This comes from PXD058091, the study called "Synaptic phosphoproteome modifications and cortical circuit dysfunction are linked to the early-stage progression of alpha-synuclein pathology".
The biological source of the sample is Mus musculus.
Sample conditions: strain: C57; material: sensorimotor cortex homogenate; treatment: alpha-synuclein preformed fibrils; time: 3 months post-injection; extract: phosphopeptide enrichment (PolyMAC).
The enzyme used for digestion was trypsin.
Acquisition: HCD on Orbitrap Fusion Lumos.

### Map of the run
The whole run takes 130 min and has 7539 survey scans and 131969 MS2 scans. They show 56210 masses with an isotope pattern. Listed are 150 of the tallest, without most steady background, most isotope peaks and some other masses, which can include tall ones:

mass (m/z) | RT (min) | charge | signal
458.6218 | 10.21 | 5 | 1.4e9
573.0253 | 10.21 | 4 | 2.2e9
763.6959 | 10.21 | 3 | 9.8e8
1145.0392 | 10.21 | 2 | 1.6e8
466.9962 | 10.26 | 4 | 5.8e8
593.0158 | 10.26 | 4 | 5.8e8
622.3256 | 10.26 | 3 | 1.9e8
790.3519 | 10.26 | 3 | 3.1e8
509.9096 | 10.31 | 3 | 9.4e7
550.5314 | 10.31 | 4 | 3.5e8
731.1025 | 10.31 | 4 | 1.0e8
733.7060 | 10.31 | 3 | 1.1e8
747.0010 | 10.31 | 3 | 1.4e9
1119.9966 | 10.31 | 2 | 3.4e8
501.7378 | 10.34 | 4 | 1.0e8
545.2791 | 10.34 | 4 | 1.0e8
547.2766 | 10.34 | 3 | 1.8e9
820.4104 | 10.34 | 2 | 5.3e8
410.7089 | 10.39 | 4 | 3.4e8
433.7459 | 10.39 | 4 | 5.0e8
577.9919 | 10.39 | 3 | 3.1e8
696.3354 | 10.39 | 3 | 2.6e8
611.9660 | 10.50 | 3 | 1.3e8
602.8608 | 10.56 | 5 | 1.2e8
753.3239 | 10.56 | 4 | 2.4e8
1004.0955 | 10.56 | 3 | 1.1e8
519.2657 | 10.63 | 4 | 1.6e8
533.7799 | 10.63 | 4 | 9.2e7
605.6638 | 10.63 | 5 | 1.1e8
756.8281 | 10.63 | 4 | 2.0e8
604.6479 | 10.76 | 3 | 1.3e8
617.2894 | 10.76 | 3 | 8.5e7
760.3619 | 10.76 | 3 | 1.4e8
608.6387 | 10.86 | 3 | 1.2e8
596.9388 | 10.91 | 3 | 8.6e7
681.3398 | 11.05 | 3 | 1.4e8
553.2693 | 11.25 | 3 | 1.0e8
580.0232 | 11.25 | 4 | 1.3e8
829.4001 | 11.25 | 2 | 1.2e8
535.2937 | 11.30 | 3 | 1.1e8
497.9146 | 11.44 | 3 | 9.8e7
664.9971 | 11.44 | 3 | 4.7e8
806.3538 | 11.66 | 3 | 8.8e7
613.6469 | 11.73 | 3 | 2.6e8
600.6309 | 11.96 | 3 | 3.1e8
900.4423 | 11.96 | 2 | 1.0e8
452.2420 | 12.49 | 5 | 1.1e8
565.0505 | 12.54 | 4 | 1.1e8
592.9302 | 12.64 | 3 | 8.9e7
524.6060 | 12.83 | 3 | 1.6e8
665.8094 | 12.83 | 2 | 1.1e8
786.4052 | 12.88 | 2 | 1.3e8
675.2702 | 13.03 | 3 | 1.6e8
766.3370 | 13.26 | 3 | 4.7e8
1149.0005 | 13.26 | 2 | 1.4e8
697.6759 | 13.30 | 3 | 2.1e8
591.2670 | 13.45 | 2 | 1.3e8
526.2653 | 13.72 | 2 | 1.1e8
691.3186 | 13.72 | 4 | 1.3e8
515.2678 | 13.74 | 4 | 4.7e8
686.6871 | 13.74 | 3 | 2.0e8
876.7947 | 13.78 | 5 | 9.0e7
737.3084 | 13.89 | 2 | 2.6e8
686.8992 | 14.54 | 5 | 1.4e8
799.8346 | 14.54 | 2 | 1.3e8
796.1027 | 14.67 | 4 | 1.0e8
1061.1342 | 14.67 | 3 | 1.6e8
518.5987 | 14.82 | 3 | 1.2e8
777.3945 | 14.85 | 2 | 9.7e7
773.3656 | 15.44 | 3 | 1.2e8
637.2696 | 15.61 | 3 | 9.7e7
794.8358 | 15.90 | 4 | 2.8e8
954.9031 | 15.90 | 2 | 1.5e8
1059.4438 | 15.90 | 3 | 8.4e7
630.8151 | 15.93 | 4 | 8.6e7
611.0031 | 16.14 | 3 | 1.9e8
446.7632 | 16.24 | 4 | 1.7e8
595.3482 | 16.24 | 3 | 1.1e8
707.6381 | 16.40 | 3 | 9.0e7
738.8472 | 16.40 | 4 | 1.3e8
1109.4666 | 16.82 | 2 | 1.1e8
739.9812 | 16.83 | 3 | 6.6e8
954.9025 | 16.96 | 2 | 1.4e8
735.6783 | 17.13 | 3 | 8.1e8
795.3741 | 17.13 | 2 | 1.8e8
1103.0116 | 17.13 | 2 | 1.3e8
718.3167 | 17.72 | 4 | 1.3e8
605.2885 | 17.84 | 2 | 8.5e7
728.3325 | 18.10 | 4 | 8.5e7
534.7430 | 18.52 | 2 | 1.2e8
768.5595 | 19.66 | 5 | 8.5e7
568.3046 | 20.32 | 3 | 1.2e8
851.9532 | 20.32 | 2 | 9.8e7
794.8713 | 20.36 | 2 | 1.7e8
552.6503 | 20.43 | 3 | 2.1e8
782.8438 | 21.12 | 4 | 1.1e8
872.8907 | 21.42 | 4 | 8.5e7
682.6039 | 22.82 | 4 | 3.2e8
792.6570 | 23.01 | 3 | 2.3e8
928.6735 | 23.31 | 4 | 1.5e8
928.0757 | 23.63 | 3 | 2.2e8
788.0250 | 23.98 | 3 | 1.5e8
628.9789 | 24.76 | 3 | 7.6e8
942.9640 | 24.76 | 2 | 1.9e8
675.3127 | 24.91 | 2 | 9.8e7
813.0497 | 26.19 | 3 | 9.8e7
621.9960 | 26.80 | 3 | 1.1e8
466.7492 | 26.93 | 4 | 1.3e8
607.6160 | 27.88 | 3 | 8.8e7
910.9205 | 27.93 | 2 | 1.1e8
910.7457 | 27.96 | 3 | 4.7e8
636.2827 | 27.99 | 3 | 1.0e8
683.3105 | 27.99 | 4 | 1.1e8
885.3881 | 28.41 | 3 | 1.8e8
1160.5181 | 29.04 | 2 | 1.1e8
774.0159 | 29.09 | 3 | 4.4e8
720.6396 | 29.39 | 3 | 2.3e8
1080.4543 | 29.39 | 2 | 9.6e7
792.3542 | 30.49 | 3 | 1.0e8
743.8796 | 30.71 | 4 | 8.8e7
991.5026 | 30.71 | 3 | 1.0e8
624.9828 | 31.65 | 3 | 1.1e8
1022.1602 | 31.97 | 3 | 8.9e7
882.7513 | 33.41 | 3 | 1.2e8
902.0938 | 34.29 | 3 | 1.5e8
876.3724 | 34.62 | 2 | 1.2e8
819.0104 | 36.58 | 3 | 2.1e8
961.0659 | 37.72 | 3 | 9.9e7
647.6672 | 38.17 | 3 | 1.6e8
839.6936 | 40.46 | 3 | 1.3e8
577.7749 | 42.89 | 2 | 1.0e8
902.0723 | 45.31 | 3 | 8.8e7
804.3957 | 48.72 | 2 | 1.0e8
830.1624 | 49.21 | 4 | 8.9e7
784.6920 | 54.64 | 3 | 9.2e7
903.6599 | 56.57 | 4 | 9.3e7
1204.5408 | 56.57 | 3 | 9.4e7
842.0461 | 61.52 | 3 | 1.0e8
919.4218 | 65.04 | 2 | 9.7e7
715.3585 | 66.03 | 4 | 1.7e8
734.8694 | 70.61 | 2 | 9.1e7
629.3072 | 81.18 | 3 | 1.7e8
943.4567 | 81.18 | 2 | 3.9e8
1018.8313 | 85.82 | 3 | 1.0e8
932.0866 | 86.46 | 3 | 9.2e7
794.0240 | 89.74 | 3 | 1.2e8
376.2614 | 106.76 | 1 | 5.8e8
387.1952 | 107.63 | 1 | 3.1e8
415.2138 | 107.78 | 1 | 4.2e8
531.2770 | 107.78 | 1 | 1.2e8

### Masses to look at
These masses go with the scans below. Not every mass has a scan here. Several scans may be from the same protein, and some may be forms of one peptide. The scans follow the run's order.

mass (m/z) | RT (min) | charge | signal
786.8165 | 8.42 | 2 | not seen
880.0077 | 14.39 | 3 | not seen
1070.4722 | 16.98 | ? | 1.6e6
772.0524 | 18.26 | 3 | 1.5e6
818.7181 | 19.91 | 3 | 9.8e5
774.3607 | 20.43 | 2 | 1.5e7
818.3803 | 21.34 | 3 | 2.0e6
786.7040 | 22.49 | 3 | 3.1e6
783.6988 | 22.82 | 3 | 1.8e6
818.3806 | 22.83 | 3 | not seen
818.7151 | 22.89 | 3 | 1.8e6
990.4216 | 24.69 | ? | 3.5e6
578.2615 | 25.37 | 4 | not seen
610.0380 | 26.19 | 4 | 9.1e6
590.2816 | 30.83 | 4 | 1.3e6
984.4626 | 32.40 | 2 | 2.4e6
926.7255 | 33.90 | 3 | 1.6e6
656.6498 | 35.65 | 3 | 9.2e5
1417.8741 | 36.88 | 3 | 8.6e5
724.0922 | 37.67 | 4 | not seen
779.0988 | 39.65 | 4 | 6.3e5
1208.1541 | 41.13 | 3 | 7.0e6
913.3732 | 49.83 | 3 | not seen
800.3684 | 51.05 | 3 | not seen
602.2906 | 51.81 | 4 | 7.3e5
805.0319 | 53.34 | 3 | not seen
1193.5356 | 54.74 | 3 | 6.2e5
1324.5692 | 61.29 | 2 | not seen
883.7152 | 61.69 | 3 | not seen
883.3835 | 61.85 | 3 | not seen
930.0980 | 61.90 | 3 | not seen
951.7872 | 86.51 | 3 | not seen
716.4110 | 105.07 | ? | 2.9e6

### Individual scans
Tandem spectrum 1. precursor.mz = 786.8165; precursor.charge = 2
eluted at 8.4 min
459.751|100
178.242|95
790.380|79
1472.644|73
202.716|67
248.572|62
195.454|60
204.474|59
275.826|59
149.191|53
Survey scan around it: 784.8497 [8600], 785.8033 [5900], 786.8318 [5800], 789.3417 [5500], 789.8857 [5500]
Peak annotations: no assignments
Call: unknown

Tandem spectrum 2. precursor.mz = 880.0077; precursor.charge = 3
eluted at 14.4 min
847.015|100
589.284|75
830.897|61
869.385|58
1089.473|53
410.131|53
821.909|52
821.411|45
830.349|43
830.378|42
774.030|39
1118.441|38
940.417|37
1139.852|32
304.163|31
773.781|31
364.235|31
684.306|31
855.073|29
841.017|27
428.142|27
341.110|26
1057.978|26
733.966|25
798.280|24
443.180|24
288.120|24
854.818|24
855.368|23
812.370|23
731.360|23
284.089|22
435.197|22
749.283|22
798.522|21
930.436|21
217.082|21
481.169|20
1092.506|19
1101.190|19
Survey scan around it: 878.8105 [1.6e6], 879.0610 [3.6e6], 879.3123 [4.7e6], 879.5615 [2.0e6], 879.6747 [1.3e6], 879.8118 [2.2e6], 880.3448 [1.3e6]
Peak annotations: 684.31: y6+ | 812.37: y8+ | 869.39: y9+ | 435.20: y9++ | 940.42: y10+
Call: SDSEGDDDGRGSSGC(+57.02)SEAGGAGHEEGR
Chance of being right: 60%
Other possibilities: other, 40%

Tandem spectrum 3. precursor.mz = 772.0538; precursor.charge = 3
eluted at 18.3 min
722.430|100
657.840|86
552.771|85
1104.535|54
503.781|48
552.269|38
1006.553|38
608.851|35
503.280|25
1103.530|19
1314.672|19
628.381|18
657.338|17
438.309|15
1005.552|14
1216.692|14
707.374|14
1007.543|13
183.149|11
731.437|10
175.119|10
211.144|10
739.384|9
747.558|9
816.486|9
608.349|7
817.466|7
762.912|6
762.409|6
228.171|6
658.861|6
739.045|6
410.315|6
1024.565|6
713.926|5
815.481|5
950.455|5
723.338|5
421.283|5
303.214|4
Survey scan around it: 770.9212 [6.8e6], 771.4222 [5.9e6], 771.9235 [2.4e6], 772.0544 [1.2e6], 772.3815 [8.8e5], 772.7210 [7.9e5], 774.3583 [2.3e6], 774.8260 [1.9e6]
Peak annotations: 817.47: y7+ | 739.38: precursor-H3PO4+++
Call: IATS(+79.97)NSRQIFNNATQTSRPK
Chance of being right: 25%
Other possibilities: IAT(+79.97)SNSRQIFNNATQTSRPK, 10%; IATSNSRQIFNNATQTS(+79.97)RPK, 10%; IATSNS(+79.97)RQIFNNATQTSRPK, 10%; other, 45%

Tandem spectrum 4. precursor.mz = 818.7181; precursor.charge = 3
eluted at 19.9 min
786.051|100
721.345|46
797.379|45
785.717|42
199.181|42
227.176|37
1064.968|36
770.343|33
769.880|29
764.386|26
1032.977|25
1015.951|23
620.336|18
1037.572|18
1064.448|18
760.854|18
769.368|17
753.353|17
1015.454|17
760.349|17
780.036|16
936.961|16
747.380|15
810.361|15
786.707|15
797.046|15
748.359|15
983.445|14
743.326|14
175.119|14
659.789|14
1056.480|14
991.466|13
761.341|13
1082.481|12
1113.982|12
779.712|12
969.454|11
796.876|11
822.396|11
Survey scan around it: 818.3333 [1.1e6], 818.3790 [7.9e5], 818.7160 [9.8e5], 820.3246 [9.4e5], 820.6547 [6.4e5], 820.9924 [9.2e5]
Peak annotations: 175.12: y1+ | 620.34: y6+ | 822.40: y8+ | 659.79: y12++ | 1064.45: y19++ | 1113.98: y20++ | 227.18: b2+ | 1015.45: y19-H3PO4++ | 1037.57: b10-H3PO4+ | 199.18: a2+ | 785.72: precursor-H3PO4+++ | 797.05: precursor-CH4SO+++ | 786.05: precursor-H3PO4+++ 13C | 797.38: precursor-CH4SO+++ 13C | 1015.95: y19-H3PO4++ 13C
Call: ILVSSSRPQS(+79.97)PDHM(+15.99)SDASISSR picked at isotope +1
Chance of being right: 50%
Other possibilities: ILVSSS(+79.97)RPQSPDHM(+15.99)SDASISSR picked at isotope +1, 15%; ILVSS(+79.97)SRPQSPDHM(+15.99)SDASISSR picked at isotope +1, 15%; ILVS(+79.97)SSRPQSPDHM(+15.99)SDASISSR picked at isotope +1, 10%

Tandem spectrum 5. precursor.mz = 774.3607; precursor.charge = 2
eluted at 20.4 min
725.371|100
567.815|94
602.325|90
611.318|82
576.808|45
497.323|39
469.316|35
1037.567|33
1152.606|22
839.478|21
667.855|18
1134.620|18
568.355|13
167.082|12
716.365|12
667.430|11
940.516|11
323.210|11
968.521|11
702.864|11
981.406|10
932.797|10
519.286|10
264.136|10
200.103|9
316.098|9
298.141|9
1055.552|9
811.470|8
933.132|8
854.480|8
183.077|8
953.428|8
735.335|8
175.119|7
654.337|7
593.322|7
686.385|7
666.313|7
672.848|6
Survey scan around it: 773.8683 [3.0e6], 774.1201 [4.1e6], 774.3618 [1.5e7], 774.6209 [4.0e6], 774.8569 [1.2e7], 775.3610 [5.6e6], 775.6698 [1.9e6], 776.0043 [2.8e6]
Peak annotations: 175.12: y1+ | 497.32: y4+ | 568.36: y5+ | 667.43: y6+ | 839.48: y8+ | 968.52: y9+ | 1055.55: y10+ | 1152.61: y11+ | 576.81: y11++ | 611.32: y12-H3PO4++ | 667.86: y13-H3PO4++ | 298.14: b3-H3PO4+ | 953.43: b10-H3PO4+ | 725.37: precursor-H3PO4++ | 323.21: internal PPK
Call: DLS(+79.97)PSEGDVAPPKR
Chance of being right: 99%

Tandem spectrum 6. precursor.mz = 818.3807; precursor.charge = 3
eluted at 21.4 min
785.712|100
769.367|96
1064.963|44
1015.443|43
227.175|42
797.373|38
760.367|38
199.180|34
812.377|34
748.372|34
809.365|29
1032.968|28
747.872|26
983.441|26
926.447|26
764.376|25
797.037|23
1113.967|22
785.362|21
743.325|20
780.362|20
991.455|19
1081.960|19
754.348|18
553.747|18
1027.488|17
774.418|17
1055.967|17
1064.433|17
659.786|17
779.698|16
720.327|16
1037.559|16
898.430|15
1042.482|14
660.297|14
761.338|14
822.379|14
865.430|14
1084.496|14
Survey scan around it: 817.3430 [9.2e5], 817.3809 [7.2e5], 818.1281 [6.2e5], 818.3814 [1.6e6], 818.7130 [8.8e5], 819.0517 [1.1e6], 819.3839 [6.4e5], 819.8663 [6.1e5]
Peak annotations: 822.38: y8+ | 553.75: y10++ | 659.79: y12++ | 1064.43: y19++ | 1113.97: y20++ | 227.18: b2+ | 1042.48: y10-CH4SO+ | 1015.44: y19-H3PO4++ | 1037.56: b10-H3PO4+ | 199.18: a2+ | 785.71: precursor-H3PO4+++ | 797.04: precursor-CH4SO+++ | 812.38: precursor-H2O+++ | 797.37: precursor-CH4SO+++ 13C
Call: ILVSSSRPQS(+79.97)PDHM(+15.99)SDASISSR
Chance of being right: 35%
Other possibilities: ILVSSS(+79.97)RPQSPDHM(+15.99)SDASISSR, 10%; ILVSS(+79.97)SRPQSPDHM(+15.99)SDASISSR, 10%; ILVS(+79.97)SSRPQSPDHM(+15.99)SDASISSR, 5%; other, 40%

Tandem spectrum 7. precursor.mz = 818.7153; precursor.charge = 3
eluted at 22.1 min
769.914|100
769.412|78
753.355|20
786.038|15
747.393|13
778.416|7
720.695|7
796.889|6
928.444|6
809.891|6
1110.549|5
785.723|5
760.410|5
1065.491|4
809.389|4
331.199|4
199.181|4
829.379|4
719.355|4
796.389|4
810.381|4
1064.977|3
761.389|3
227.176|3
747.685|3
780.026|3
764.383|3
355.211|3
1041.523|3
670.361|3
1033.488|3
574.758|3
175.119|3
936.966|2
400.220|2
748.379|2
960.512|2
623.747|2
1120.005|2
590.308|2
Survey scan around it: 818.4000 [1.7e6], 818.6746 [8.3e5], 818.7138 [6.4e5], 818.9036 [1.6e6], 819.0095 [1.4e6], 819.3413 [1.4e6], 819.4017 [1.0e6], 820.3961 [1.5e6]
Peak annotations: no assignments
Call: no peptide assigned

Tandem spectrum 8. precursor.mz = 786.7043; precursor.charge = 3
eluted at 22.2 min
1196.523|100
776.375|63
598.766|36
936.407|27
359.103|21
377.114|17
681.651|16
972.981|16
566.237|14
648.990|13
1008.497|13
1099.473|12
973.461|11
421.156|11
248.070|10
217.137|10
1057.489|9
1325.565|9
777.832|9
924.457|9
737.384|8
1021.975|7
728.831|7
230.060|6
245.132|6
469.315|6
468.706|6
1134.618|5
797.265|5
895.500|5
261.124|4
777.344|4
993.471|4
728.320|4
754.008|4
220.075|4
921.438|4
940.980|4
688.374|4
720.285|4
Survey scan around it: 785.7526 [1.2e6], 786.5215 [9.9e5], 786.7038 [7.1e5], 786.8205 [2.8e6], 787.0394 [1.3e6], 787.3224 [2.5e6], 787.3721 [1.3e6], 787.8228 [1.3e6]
Peak annotations: 469.32: y4+ | 1134.62: y11+ | 1021.98: y18++ | 681.65: y18+++ | 245.13: b2+ | 1057.49: b9+ | 924.46: y17-H3PO4++ | 972.98: y18-H3PO4++ | 1008.50: y19-H3PO4++ | 993.47: b19-H3PO4++ | 217.14: a2+
Call: IMAPPERDM(+15.99)S(+79.97)PPEGDVAPPKK
Chance of being right: 90%

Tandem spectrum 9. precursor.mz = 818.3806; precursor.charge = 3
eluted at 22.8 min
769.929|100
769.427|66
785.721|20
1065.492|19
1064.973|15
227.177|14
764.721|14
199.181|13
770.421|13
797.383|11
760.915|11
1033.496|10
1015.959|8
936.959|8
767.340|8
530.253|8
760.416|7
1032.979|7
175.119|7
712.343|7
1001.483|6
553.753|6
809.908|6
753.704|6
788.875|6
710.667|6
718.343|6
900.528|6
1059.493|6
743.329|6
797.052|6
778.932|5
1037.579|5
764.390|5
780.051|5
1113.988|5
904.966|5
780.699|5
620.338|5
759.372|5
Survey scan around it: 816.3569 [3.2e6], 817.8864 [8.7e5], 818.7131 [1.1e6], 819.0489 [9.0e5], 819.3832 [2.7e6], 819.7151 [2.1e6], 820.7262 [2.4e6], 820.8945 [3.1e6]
Peak annotations: 175.12: y1+ | 620.34: y6+ | 553.75: y10++ | 1113.99: y20++ | 227.18: b2+ | 718.34: y7-NH3+ | 1037.58: b10-H3PO4+ | 199.18: a2+ | 785.72: precursor-H3PO4+++ | 797.05: precursor-CH4SO+++ | 797.38: precursor-CH4SO+++ 13C
Call: ILVSSSRPQS(+79.97)PDHM(+15.99)SDASISSR
Chance of being right: 25%
Other possibilities: ILVS(+79.97)SSRPQSPDHM(+15.99)SDASISSR, 10%; ILVSS(+79.97)SRPQSPDHM(+15.99)SDASISSR, 10%; ILVSSS(+79.97)RPQSPDHM(+15.99)SDASISSR, 10%; other, 45%

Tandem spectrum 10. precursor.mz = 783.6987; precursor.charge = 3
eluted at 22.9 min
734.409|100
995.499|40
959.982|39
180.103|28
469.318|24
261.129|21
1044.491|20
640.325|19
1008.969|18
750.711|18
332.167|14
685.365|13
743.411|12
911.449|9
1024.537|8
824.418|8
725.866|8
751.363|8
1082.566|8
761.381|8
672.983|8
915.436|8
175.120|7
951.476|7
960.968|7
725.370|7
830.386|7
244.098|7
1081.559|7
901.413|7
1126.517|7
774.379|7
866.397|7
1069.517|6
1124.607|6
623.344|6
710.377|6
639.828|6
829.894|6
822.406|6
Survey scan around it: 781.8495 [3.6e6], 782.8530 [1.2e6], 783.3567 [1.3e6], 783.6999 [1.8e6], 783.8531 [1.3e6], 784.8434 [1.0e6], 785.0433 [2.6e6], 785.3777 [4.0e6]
Peak annotations: 469.32: y4+ | 1124.61: y11+ | 1008.97: y18++ | 672.98: y18+++ | 1044.49: y19++ | 261.13: b2+ | 332.17: b3+ | 911.45: y17-H3PO4++ | 959.98: y18-H3PO4++ | 995.50: y19-H3PO4++ | 1126.52: b10-H3PO4+ | 750.71: precursor-H3PO4+++
Call: IM(+15.99)APPERDMS(+79.97)PSEGDVAPPKK picked at isotope +1
Chance of being right: 90%

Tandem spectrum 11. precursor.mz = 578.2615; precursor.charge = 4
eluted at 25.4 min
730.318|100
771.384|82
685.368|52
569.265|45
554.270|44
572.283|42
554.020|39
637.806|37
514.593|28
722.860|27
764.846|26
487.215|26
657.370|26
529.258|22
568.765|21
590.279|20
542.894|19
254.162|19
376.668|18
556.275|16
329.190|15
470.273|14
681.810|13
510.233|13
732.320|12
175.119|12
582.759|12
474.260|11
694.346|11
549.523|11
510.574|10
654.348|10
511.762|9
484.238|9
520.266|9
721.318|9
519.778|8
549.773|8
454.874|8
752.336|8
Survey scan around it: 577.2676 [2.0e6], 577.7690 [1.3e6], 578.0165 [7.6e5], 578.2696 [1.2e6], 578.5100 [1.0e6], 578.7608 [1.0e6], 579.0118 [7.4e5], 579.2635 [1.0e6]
Peak annotations: 175.12: y1+ | 572.28: y4+ | 732.32: y5+ | 582.76: y9++ | 681.81: y11++ | 454.87: y11+++ | 542.89: y13+++ | 764.85: y13-H3PO4++ | 554.27: b6-NH3+ | 474.26: b10-H3PO4++
Call: GSRVNGLPS(+79.97)PTHSAHC(+57.02)SFYR
Chance of being right: 85%
Other possibilities: GS(+79.97)RVNGLPSPTHSAHC(+57.02)SFYR, 5%

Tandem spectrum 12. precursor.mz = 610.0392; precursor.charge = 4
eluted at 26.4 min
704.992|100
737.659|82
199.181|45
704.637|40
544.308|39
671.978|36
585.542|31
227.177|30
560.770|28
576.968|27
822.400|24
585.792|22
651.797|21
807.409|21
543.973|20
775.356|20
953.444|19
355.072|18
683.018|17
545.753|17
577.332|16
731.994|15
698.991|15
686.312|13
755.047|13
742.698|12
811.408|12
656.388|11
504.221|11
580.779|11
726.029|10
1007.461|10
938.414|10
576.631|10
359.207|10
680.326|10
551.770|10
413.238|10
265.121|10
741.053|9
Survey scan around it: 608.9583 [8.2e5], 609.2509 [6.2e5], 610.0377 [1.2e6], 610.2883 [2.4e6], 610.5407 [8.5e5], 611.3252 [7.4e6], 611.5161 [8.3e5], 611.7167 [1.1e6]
Peak annotations: 822.40: y8+ | 953.44: y9+ | 545.75: y10++ | 651.80: y12++ | 704.64: y19+++ | 737.66: y20+++ | 775.36: y21+++ | 227.18: b2+ | 686.31: y13-H3PO4++ | 1007.46: y19-H3PO4++ | 199.18: a2+ | 585.54: precursor-H3PO4++++ | 585.79: precursor-H3PO4++++ 13C
Call: ILVSSSRPQS(+79.97)PDHMSDASISSR
Chance of being right: 75%
Other possibilities: ILVS(+79.97)SSRPQSPDHMSDASISSR, 5%; ILVSS(+79.97)SRPQSPDHMSDASISSR, 5%; other, 15%

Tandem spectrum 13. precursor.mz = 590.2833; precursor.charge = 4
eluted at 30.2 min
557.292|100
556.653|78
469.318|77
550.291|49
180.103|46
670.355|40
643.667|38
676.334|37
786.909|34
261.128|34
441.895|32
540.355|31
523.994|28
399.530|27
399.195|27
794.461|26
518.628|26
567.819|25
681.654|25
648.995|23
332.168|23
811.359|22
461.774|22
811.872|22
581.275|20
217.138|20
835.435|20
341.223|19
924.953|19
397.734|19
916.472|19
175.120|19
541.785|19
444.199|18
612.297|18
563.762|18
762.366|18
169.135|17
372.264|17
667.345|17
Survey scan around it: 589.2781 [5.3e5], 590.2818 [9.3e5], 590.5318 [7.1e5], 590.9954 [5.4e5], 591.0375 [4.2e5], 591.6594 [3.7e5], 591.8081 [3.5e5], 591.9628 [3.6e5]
Peak annotations: 372.26: y3+ | 469.32: y4+ | 540.36: y5+ | 567.82: y11++ | 261.13: b2+ | 332.17: b3+ | 916.47: y17-H3PO4++ | 563.76: b10-H3PO4++ | 811.36: b15-H3PO4++
Call: IM(+15.99)APPERDMS(+79.97)PPEGDVAPPKK
Chance of being right: 90%

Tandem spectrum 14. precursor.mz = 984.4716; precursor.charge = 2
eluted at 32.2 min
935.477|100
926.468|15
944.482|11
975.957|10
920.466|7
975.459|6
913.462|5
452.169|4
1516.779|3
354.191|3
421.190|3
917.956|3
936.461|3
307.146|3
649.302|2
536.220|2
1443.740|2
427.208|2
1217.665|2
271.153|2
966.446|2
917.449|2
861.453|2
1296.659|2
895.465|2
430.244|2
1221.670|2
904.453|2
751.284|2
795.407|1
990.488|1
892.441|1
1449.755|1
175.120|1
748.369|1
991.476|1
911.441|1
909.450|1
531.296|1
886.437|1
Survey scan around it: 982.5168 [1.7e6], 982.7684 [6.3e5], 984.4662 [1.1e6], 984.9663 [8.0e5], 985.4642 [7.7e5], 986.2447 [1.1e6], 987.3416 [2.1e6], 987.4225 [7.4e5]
Peak annotations: 307.15: y2+ | 421.19: y3+ | 536.22: y4+ | 649.30: y5+ | 748.37: y6+ | 861.45: y7+ | 1217.67: y10+ | 1516.78: y13+ | 271.15: b2+ | 452.17: b3+ | 751.28: b6+ | 354.19: b3-H3PO4+ | 1221.67: b11-H3PO4+ | 935.48: precursor-H3PO4++ | 975.46: precursor-H2O++ | 975.96: precursor-NH3++
Call: NRT(+79.97)PSDVKELVLDNC(+57.02)K
Chance of being right: 99%

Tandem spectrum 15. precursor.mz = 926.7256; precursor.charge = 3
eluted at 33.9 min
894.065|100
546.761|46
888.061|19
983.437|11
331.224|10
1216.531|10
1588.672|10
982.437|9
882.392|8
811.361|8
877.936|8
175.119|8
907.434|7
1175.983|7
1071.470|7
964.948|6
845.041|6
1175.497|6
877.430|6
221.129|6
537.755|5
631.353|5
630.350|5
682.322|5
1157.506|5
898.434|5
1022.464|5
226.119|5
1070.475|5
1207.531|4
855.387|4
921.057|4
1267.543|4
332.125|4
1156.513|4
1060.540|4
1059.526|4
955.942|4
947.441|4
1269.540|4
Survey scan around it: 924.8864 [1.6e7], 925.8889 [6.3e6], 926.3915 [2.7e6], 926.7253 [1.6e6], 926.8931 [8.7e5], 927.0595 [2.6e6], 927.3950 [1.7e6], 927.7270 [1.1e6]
Peak annotations: 175.12: y1+ | 331.22: y2+ | 546.76: y9++ | 1207.53: y10+ | 682.32: y11++ | 907.43: y15++ | 964.95: y16++ | 1022.46: y17++ | 537.76: y9-H2O++ | 898.43: y15-H2O++ | 955.94: y16-H2O++ | 1071.47: y18-NH3++ | 1216.53: y21-H3PO4++ | 1588.67: b14-H3PO4+ | 221.13: a2+ | 894.07: precursor-H3PO4+++
Call: FTGS(+79.97)FDDDAEIHRDPYGEEADRR
Chance of being right: 80%
Other possibilities: FT(+79.97)GSFDDDAEIHRDPYGEEADRR, 10%

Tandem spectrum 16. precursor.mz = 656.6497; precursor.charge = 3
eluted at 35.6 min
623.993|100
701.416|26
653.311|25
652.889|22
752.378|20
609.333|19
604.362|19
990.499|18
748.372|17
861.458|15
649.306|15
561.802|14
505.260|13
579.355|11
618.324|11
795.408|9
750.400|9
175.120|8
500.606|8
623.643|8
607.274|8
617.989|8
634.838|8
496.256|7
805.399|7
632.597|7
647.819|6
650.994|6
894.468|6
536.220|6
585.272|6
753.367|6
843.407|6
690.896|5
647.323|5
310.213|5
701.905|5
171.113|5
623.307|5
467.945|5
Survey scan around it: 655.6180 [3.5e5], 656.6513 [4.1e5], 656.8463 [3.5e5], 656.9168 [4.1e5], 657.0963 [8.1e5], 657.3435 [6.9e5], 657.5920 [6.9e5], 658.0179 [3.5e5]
Same neutral mass as scan 14, in a different charge state, but 3 min later. Shared peaks include scan 14's y4+, y5+, y6+ and y7+.
Peak annotations: 536.22: y4+ | 649.31: y5+ | 748.37: y6+ | 861.46: y7+ | 990.50: y8+ | 609.33: y10++ | 653.31: b6-H3PO4+ | 752.38: b7-H3PO4+ | 505.26: b9-H3PO4++ | 561.80: b10-H3PO4++ | 623.99: precursor-H3PO4+++
Call: NRT(+79.97)PSDVKELVLDNC(+57.02)K
Chance of being right: 55%
Other possibilities: NRTPS(+79.97)DVKELVLDNC(+57.02)K, 35%

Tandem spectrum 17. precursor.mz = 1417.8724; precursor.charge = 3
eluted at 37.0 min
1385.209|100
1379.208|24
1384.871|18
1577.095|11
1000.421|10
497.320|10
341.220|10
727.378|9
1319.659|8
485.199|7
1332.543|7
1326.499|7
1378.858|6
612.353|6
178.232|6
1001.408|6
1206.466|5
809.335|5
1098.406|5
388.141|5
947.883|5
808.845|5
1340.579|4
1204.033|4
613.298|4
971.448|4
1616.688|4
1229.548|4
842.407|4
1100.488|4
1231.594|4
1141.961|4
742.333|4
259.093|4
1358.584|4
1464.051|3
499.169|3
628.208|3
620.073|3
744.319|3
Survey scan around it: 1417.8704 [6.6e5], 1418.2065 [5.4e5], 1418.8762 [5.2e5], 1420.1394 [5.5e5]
Peak annotations: 341.22: y3+ | 497.32: y4+ | 612.35: y5+ | 727.38: y6+ | 842.41: y7+ | 971.45: y8+ | 1100.49: y9+ | 1229.55: y10+ | 1358.58: y11+ | 744.32: y12++ | 1616.69: y13+ | 808.85: y13++ | 947.88: y15++ | 1464.05: y23++ | 1577.10: y25++ | 1098.41: b10+ | 1340.58: y11-H2O+ | 1326.50: y21-NH3++ | 485.20: b6-H3PO4+ | 613.30: b7-H3PO4+ | 742.33: b8-H3PO4+ | 1000.42: b10-H3PO4+ | 1384.87: precursor-H3PO4+++ | 259.09: internal EE | 388.14: internal EEE | 1385.21: precursor-H3PO4+++ 13C
Call: SAAGS(+79.97)EKEEEPEEEEEEEEEYDEEEEEEDDDRPPK picked at isotope +1
Chance of being right: 55%
Other possibilities: S(+79.97)AAGSEKEEEPEEEEEEEEEYDEEEEEEDDDRPPK picked at isotope +1, 45%

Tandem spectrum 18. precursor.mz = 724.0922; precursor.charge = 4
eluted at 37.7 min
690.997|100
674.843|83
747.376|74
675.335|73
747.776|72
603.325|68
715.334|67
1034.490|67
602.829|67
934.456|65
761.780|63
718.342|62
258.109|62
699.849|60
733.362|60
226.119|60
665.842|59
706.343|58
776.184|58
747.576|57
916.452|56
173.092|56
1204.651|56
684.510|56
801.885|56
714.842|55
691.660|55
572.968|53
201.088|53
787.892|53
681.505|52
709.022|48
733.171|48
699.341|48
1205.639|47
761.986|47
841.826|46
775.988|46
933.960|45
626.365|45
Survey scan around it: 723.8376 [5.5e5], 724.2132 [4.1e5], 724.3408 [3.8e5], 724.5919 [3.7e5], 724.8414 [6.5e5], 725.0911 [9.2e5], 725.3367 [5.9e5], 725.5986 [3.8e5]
Peak annotations: no assignments
Call: no peptide assigned

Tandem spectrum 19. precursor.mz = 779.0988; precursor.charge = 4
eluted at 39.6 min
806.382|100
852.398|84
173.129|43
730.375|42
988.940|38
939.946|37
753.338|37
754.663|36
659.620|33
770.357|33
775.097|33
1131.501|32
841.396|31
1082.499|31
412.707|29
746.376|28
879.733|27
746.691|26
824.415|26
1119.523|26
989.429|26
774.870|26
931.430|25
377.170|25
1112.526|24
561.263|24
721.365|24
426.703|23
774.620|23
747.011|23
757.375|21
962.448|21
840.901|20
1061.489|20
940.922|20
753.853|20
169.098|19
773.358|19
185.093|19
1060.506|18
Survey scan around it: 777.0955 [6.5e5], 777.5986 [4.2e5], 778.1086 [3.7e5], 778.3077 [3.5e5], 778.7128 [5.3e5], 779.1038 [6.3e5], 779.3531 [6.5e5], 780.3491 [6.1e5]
Peak annotations: 806.38: y14++ | 988.94: y17++ | 659.62: y17+++ | 1131.50: y20++ | 754.66: y20+++ | 753.34: b7+ | 377.17: b7++ | 852.40: b8+ | 426.70: b8++ | 840.90: y15-H3PO4++ | 939.95: y17-H3PO4++ | 1082.50: y20-H3PO4++ | 931.43: b9-H2O+ | 1119.52: b11-H2O+ | 185.09: internal PS | 841.40: y15-H3PO4++ 13C
Call: EGTGRDHVPSTPTS(+79.97)PFGDSMESSTELRR
Chance of being right: 60%
Other possibilities: other, 40%

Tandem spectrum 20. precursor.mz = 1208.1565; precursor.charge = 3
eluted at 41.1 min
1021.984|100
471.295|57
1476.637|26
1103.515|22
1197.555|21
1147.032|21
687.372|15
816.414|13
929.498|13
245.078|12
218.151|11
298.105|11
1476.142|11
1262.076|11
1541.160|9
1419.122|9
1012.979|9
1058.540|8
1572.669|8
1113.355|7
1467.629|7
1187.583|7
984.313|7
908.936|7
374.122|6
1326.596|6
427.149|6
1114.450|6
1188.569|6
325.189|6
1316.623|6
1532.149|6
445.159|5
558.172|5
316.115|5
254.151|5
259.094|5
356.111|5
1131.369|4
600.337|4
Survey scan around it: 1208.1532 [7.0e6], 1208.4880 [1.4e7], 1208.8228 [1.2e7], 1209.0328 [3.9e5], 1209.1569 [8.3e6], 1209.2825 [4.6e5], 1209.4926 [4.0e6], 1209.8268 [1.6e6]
Peak annotations: 218.15: y2+ | 471.30: y5+ | 600.34: y6+ | 687.37: y7+ | 816.41: y8+ | 929.50: y9+ | 1058.54: y10+ | 1187.58: y11+ | 1316.62: y12+ | 908.94: y16++ | 1021.98: y18++ | 1103.52: y19++ | 1147.03: y20++ | 1197.56: y21++ | 1262.08: y22++ | 1326.60: y23++ | 316.12: b3+ | 445.16: b4+ | 1012.98: y18-H2O++ | 1476.14: y26-H3PO4++ | 298.11: b3-H2O+ | 427.15: b4-H2O+ | 1131.37: b10-H3PO4+ | 245.08: internal DE | 254.15: internal PGV | 259.09: internal EE | 325.19: internal PGVA | 356.11: internal DEE-H2O | 374.12: internal DEE | 1476.64: y26-H3PO4++ 13C
Call: EADEEDS(+79.97)DEETSYPERSEQEEELESEPGVAK
Chance of being right: 99%

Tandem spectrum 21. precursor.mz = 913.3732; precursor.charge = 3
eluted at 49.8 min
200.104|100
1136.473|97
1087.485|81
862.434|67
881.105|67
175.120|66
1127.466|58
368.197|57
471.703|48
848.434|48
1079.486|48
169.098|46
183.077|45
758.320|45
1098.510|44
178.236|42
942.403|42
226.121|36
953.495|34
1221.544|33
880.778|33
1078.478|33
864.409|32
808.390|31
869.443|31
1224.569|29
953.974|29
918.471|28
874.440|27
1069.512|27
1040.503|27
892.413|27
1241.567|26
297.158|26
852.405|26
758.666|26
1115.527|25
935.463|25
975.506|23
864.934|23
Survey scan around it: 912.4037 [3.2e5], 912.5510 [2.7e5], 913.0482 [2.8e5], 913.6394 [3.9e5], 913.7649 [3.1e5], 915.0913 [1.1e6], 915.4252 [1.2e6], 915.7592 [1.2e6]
Peak annotations: 175.12: y1+ | 758.32: y6+ | 942.40: y8+ | 471.70: y8++ | 200.10: b2+ | 297.16: b3+ | 368.20: b4+ | 918.47: b9+ | 1136.47: y20-H3PO4++ | 183.08: b2-NH3+
Call: AQPAPPELNSESEDYS(+79.97)PSSS(+79.97)ETVR picked at isotope +1
Chance of being right: 25%
Other possibilities: AQPAPPELNSESEDYS(+79.97)PSS(+79.97)SETVR picked at isotope +1, 15%; AQPAPPELNSESEDY(+79.97)SPSSS(+79.97)ETVR picked at isotope +1, 10%; AQPAPPELNSESEDYS(+79.97)PSSSET(+79.97)VR picked at isotope +1, 10%; other, 40%

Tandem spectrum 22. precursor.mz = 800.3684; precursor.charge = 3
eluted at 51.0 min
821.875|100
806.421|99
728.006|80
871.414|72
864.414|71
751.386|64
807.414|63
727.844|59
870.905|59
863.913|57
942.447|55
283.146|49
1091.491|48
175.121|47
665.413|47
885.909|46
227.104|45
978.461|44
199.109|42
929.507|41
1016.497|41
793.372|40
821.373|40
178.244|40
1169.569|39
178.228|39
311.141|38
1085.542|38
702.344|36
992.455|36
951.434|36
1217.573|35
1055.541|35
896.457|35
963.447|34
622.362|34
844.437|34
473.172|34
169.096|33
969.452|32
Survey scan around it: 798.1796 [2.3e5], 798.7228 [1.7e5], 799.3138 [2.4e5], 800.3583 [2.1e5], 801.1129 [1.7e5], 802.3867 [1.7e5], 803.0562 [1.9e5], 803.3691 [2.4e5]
Peak annotations: no assignments
Call: no peptide assigned

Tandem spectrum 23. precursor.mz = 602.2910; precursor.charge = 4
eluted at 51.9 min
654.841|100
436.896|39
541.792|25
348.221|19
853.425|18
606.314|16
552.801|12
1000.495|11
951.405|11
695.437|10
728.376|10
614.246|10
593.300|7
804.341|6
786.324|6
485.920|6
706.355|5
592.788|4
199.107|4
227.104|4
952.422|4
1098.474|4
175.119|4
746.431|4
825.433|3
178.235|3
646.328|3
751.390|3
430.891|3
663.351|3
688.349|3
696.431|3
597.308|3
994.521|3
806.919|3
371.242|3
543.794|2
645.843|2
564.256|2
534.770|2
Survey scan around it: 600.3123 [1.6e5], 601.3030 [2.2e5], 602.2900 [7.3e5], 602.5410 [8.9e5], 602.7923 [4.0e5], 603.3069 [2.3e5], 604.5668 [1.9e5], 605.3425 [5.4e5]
Peak annotations: 175.12: y1+ | 371.24: y3+ | 695.44: y6+ | 348.22: y6++ | 541.79: y10++ | 606.31: y11++ | 654.84: y12++ | 436.90: y12+++ | 728.38: y13++ | 485.92: y13+++ | 804.34: b7+ | 951.41: b8+ | 1098.47: b9+ | 597.31: y11-H2O++ | 646.33: y12-NH3++ | 706.36: b7-H3PO4+ | 786.32: b7-H2O+ | 853.43: b8-H3PO4+ | 1000.50: b9-H3PO4+ | 199.11: internal PE-CO | 227.10: internal PE | 614.25: internal PESGQD
Call: ALS(+79.97)HDSIFFPESGQDPARPVR
Chance of being right: 65%
Other possibilities: ALSHDS(+79.97)IFFPESGQDPARPVR, 25%

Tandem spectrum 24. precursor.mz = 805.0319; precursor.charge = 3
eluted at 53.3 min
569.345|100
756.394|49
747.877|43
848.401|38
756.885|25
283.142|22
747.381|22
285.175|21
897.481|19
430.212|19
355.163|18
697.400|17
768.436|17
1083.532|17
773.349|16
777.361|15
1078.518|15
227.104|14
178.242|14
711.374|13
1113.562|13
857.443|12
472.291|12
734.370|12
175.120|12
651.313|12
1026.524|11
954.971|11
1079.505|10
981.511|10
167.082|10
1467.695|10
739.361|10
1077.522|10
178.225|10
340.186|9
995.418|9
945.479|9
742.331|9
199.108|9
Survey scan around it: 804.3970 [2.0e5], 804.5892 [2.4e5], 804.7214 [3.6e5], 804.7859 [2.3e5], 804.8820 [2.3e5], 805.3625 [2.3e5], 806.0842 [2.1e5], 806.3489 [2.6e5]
Peak annotations: 175.12: y1+ | 472.29: y4+ | 569.35: y5+ | 285.18: y5++ | 697.40: y6+ | 768.44: y7+ | 897.48: y8+ | 1026.52: y9+ | 1113.56: y10+ | 1467.70: y13+ | 734.37: y13++ | 283.14: b3-H3PO4+ | 430.21: b4-H3PO4+ | 777.36: b7-H3PO4+ | 848.40: b8-H3PO4+ | 199.11: internal PE-CO | 227.10: internal PE | 355.16: internal PEQ
Call: AQT(+79.97)FPSYAPEQSEEAQPPLSR
Chance of being right: 55%
Other possibilities: AQTFPS(+79.97)YAPEQSEEAQPPLSR, 45%

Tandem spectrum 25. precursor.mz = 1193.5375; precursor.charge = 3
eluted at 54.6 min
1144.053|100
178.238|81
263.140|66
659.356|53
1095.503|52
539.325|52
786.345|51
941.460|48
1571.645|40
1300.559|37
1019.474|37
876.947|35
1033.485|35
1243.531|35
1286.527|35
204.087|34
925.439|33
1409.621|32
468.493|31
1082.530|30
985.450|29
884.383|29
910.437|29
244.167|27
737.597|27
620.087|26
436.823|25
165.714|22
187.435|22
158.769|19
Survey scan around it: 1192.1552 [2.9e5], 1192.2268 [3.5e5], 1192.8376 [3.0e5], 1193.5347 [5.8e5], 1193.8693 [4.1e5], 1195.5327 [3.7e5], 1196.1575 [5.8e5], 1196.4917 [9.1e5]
Peak annotations: 263.14: y2+ | 884.38: y7+ | 1300.56: y11+ | 786.35: y14++ | 659.36: b6+
Call: YKAQPAPPELNSESEDYSPSSSETVRS(+79.97)PNSPF picked at isotope +1
Chance of being right: 25%
Other possibilities: YKAQPAPPELNSESEDYSPSSSETVRSPNS(+79.97)PF picked at isotope +1, 25%; other, 50%

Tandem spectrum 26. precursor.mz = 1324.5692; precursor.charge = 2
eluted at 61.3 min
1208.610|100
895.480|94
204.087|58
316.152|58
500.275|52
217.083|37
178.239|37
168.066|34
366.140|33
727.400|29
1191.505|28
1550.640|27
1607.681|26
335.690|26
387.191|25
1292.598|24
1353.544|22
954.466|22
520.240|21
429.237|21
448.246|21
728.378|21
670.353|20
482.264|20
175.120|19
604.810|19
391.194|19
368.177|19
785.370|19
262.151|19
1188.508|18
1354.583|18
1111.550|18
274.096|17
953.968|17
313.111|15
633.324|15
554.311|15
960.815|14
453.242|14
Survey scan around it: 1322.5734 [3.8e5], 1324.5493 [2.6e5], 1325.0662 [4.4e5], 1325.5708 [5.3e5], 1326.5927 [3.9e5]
Peak annotations: 175.12: y1+ | 262.15: y2+ | 391.19: y3+ | 520.24: y4+ | 633.32: y5+ | 217.08: b2+ | 316.15: b3+ | 429.24: b4+ | 500.28: b5+ | 728.38: b7+ | 1353.54: y11-H3PO4+ | 482.26: b5-H2O+
Call: SEVIAVEESGPVYDS(+79.97)EDELEESR
Chance of being right: 98%

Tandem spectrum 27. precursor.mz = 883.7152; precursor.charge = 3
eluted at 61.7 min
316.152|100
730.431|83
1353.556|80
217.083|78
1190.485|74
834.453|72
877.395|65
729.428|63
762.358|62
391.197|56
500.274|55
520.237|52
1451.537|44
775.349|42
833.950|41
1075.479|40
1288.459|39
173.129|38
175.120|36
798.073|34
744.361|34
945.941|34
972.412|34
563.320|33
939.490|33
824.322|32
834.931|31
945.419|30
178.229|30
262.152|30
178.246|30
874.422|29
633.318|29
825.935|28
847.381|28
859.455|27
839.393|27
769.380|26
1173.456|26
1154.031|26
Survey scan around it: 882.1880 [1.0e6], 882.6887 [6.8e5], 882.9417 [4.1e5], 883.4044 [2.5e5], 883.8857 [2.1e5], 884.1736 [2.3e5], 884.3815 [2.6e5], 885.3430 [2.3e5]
Peak annotations: 175.12: y1+ | 262.15: y2+ | 391.20: y3+ | 520.24: y4+ | 633.32: y5+ | 762.36: y6+ | 877.40: y7+ | 1288.46: y10+ | 1451.54: y11+ | 824.32: y13++ | 217.08: b2+ | 316.15: b3+ | 500.27: b5+ | 744.36: y6-H2O+ | 1190.49: y10-H3PO4+ | 1353.56: y11-H3PO4+ | 775.35: y13-H3PO4++
Call: SEVIAVEESGPVYDS(+79.97)EDELEESR picked at isotope +1
Chance of being right: 99%

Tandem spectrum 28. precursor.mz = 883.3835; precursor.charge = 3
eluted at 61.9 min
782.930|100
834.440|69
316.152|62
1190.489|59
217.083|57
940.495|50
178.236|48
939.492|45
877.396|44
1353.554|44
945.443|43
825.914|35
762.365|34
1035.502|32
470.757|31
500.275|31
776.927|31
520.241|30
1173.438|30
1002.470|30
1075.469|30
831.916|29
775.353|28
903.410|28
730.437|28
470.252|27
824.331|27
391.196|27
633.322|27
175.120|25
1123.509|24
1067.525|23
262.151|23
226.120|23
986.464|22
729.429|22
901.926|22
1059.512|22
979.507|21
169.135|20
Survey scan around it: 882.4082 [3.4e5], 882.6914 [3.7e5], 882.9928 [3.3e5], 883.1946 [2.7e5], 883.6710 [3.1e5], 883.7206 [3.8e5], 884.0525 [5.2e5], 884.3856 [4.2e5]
Same neutral mass as scan 26, in a different charge state. Recurring here: scan 26's b2+, b3+, b5+, y1+, y2+, y3+, y4+ and y5+.
Peak annotations: 175.12: y1+ | 262.15: y2+ | 391.20: y3+ | 520.24: y4+ | 633.32: y5+ | 762.37: y6+ | 877.40: y7+ | 1173.44: y9+ | 824.33: y13++ | 217.08: b2+ | 316.15: b3+ | 500.28: b5+ | 1075.47: y9-H3PO4+ | 1190.49: y10-H3PO4+ | 1353.55: y11-H3PO4+
Call: SEVIAVEESGPVYDS(+79.97)EDELEESR
Chance of being right: 99%

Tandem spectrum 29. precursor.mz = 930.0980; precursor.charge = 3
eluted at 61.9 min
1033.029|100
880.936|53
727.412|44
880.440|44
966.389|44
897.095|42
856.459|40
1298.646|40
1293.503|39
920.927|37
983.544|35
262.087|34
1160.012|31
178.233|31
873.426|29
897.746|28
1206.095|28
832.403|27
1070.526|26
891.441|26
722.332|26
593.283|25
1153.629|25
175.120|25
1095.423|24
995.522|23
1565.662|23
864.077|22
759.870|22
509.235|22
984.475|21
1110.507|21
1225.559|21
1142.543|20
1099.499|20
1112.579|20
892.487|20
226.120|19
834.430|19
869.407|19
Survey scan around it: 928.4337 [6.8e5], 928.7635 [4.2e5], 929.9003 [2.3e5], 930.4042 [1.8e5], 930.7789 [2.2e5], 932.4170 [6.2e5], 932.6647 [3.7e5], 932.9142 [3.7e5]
Peak annotations: 175.12: y1+ | 727.41: y6+ | 856.46: y7+ | 1153.63: y10+ | 759.87: y13++ | 262.09: b2+ | 832.40: b7+ | 873.43: y16-H3PO4++
Call: NM(+15.99)TVEQLLTGS(+79.97)PTS(+79.97)PTVEPEKPTR
Chance of being right: 65%
Other possibilities: NM(+15.99)TVEQLLT(+79.97)GSPTS(+79.97)PTVEPEKPTR, 10%; NM(+15.99)TVEQLLTGS(+79.97)PT(+79.97)SPTVEPEKPTR, 5%; other, 20%

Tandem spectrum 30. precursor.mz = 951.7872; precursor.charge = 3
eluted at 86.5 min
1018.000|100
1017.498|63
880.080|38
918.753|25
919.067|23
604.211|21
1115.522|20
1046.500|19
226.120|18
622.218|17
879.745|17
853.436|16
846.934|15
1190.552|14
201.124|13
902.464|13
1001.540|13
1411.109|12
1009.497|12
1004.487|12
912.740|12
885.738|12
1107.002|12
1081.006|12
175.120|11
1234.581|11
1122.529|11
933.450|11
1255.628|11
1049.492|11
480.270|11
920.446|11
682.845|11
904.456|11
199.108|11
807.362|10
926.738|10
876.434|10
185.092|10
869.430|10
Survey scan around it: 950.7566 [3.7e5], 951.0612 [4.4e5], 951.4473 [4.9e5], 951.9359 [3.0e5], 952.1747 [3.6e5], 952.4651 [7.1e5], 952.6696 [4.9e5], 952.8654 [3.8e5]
Peak annotations: no assignments
Call: unidentified

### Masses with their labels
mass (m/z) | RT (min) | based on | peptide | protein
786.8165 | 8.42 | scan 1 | unknown | -
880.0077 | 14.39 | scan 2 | SDSEGDDDGRGSSGC(+57.02)SEAGGAGHEEGR (uncertain) | Ube2o, if the peptide is right
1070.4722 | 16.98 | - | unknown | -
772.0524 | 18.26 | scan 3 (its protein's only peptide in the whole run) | IATS(+79.97)NSRQIFNNATQTSRPK (only a guess) | Nwd2, if the peptide is right (rests on one peptide)
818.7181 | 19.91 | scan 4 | ILVSSSRPQS(+79.97)PDHM(+15.99)SDASISSR picked at isotope +1 (site uncertain) | Cracdl
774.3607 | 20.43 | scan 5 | DLS(+79.97)PSEGDVAPPKR | Cracdl
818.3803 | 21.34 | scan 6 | ILVSSSRPQS(+79.97)PDHM(+15.99)SDASISSR (only a guess) | Cracdl, if the peptide is right
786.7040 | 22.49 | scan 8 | IMAPPERDM(+15.99)S(+79.97)PPEGDVAPPKK | Cracdl
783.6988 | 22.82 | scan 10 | IM(+15.99)APPERDMS(+79.97)PSEGDVAPPKK picked at isotope +1 | Cracdl
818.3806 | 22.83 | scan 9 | ILVSSSRPQS(+79.97)PDHM(+15.99)SDASISSR (only a guess) | Cracdl, if the peptide is right
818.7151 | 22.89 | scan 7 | unknown | -
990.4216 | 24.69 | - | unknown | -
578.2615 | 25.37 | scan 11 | GSRVNGLPS(+79.97)PTHSAHC(+57.02)SFYR (site uncertain) | Dclk1
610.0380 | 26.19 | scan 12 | ILVSSSRPQS(+79.97)PDHMSDASISSR (site uncertain) | Cracdl
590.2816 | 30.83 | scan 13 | IM(+15.99)APPERDMS(+79.97)PPEGDVAPPKK | Cracdl
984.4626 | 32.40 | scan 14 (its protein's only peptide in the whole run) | NRT(+79.97)PSDVKELVLDNC(+57.02)K | Anp32a (rests on one peptide)
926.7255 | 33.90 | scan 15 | FTGS(+79.97)FDDDAEIHRDPYGEEADRR (site uncertain) | Sec16a
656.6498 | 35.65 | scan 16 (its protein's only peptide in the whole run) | NRT(+79.97)PSDVKELVLDNC(+57.02)K (site uncertain) | Anp32a (rests on one peptide)
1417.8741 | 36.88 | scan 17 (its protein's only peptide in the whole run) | SAAGS(+79.97)EKEEEPEEEEEEEEEYDEEEEEEDDDRPPK picked at isotope +1 (site uncertain) | Supt5h (rests on one peptide)
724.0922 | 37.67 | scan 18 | unknown | -
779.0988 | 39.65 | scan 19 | EGTGRDHVPSTPTS(+79.97)PFGDSMESSTELRR (uncertain) | Mtcl1, if the peptide is right
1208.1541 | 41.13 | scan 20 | EADEEDS(+79.97)DEETSYPERSEQEEELESEPGVAK | Mtres1
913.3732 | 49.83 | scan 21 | AQPAPPELNSESEDYS(+79.97)PSSS(+79.97)ETVR picked at isotope +1 (only a guess) | Dclk1, if the peptide is right
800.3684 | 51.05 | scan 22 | unknown | -
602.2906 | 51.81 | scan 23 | ALS(+79.97)HDSIFFPESGQDPARPVR (site uncertain) | Cracdl
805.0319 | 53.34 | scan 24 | AQT(+79.97)FPSYAPEQSEEAQPPLSR (site uncertain) | Dok6
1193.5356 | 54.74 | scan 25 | YKAQPAPPELNSESEDYSPSSSETVRS(+79.97)PNSPF picked at isotope +1 (only a guess) | Dclk1, if the peptide is right
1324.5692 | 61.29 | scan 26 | SEVIAVEESGPVYDS(+79.97)EDELEESR | Cracdl
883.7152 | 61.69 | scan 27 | SEVIAVEESGPVYDS(+79.97)EDELEESR picked at isotope +1 | Cracdl
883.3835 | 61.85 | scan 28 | SEVIAVEESGPVYDS(+79.97)EDELEESR | Cracdl
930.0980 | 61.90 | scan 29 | NM(+15.99)TVEQLLTGS(+79.97)PTS(+79.97)PTVEPEKPTR (site uncertain) | Ube2o
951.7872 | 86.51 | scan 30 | unknown | -
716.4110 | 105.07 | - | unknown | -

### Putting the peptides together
- Scans 4, 5, 8, 10, 12, 13, 23, 26, 27 and 28: 6 peptides of Capping protein inhibiting regulator of actin like (Cracdl, E9Q3M9). These scans cover residues 61-83, 90-110, 180-201, 498-518, 561-581 and 610-623 of its 1175 residues. Scans 6 and 9 may belong here too.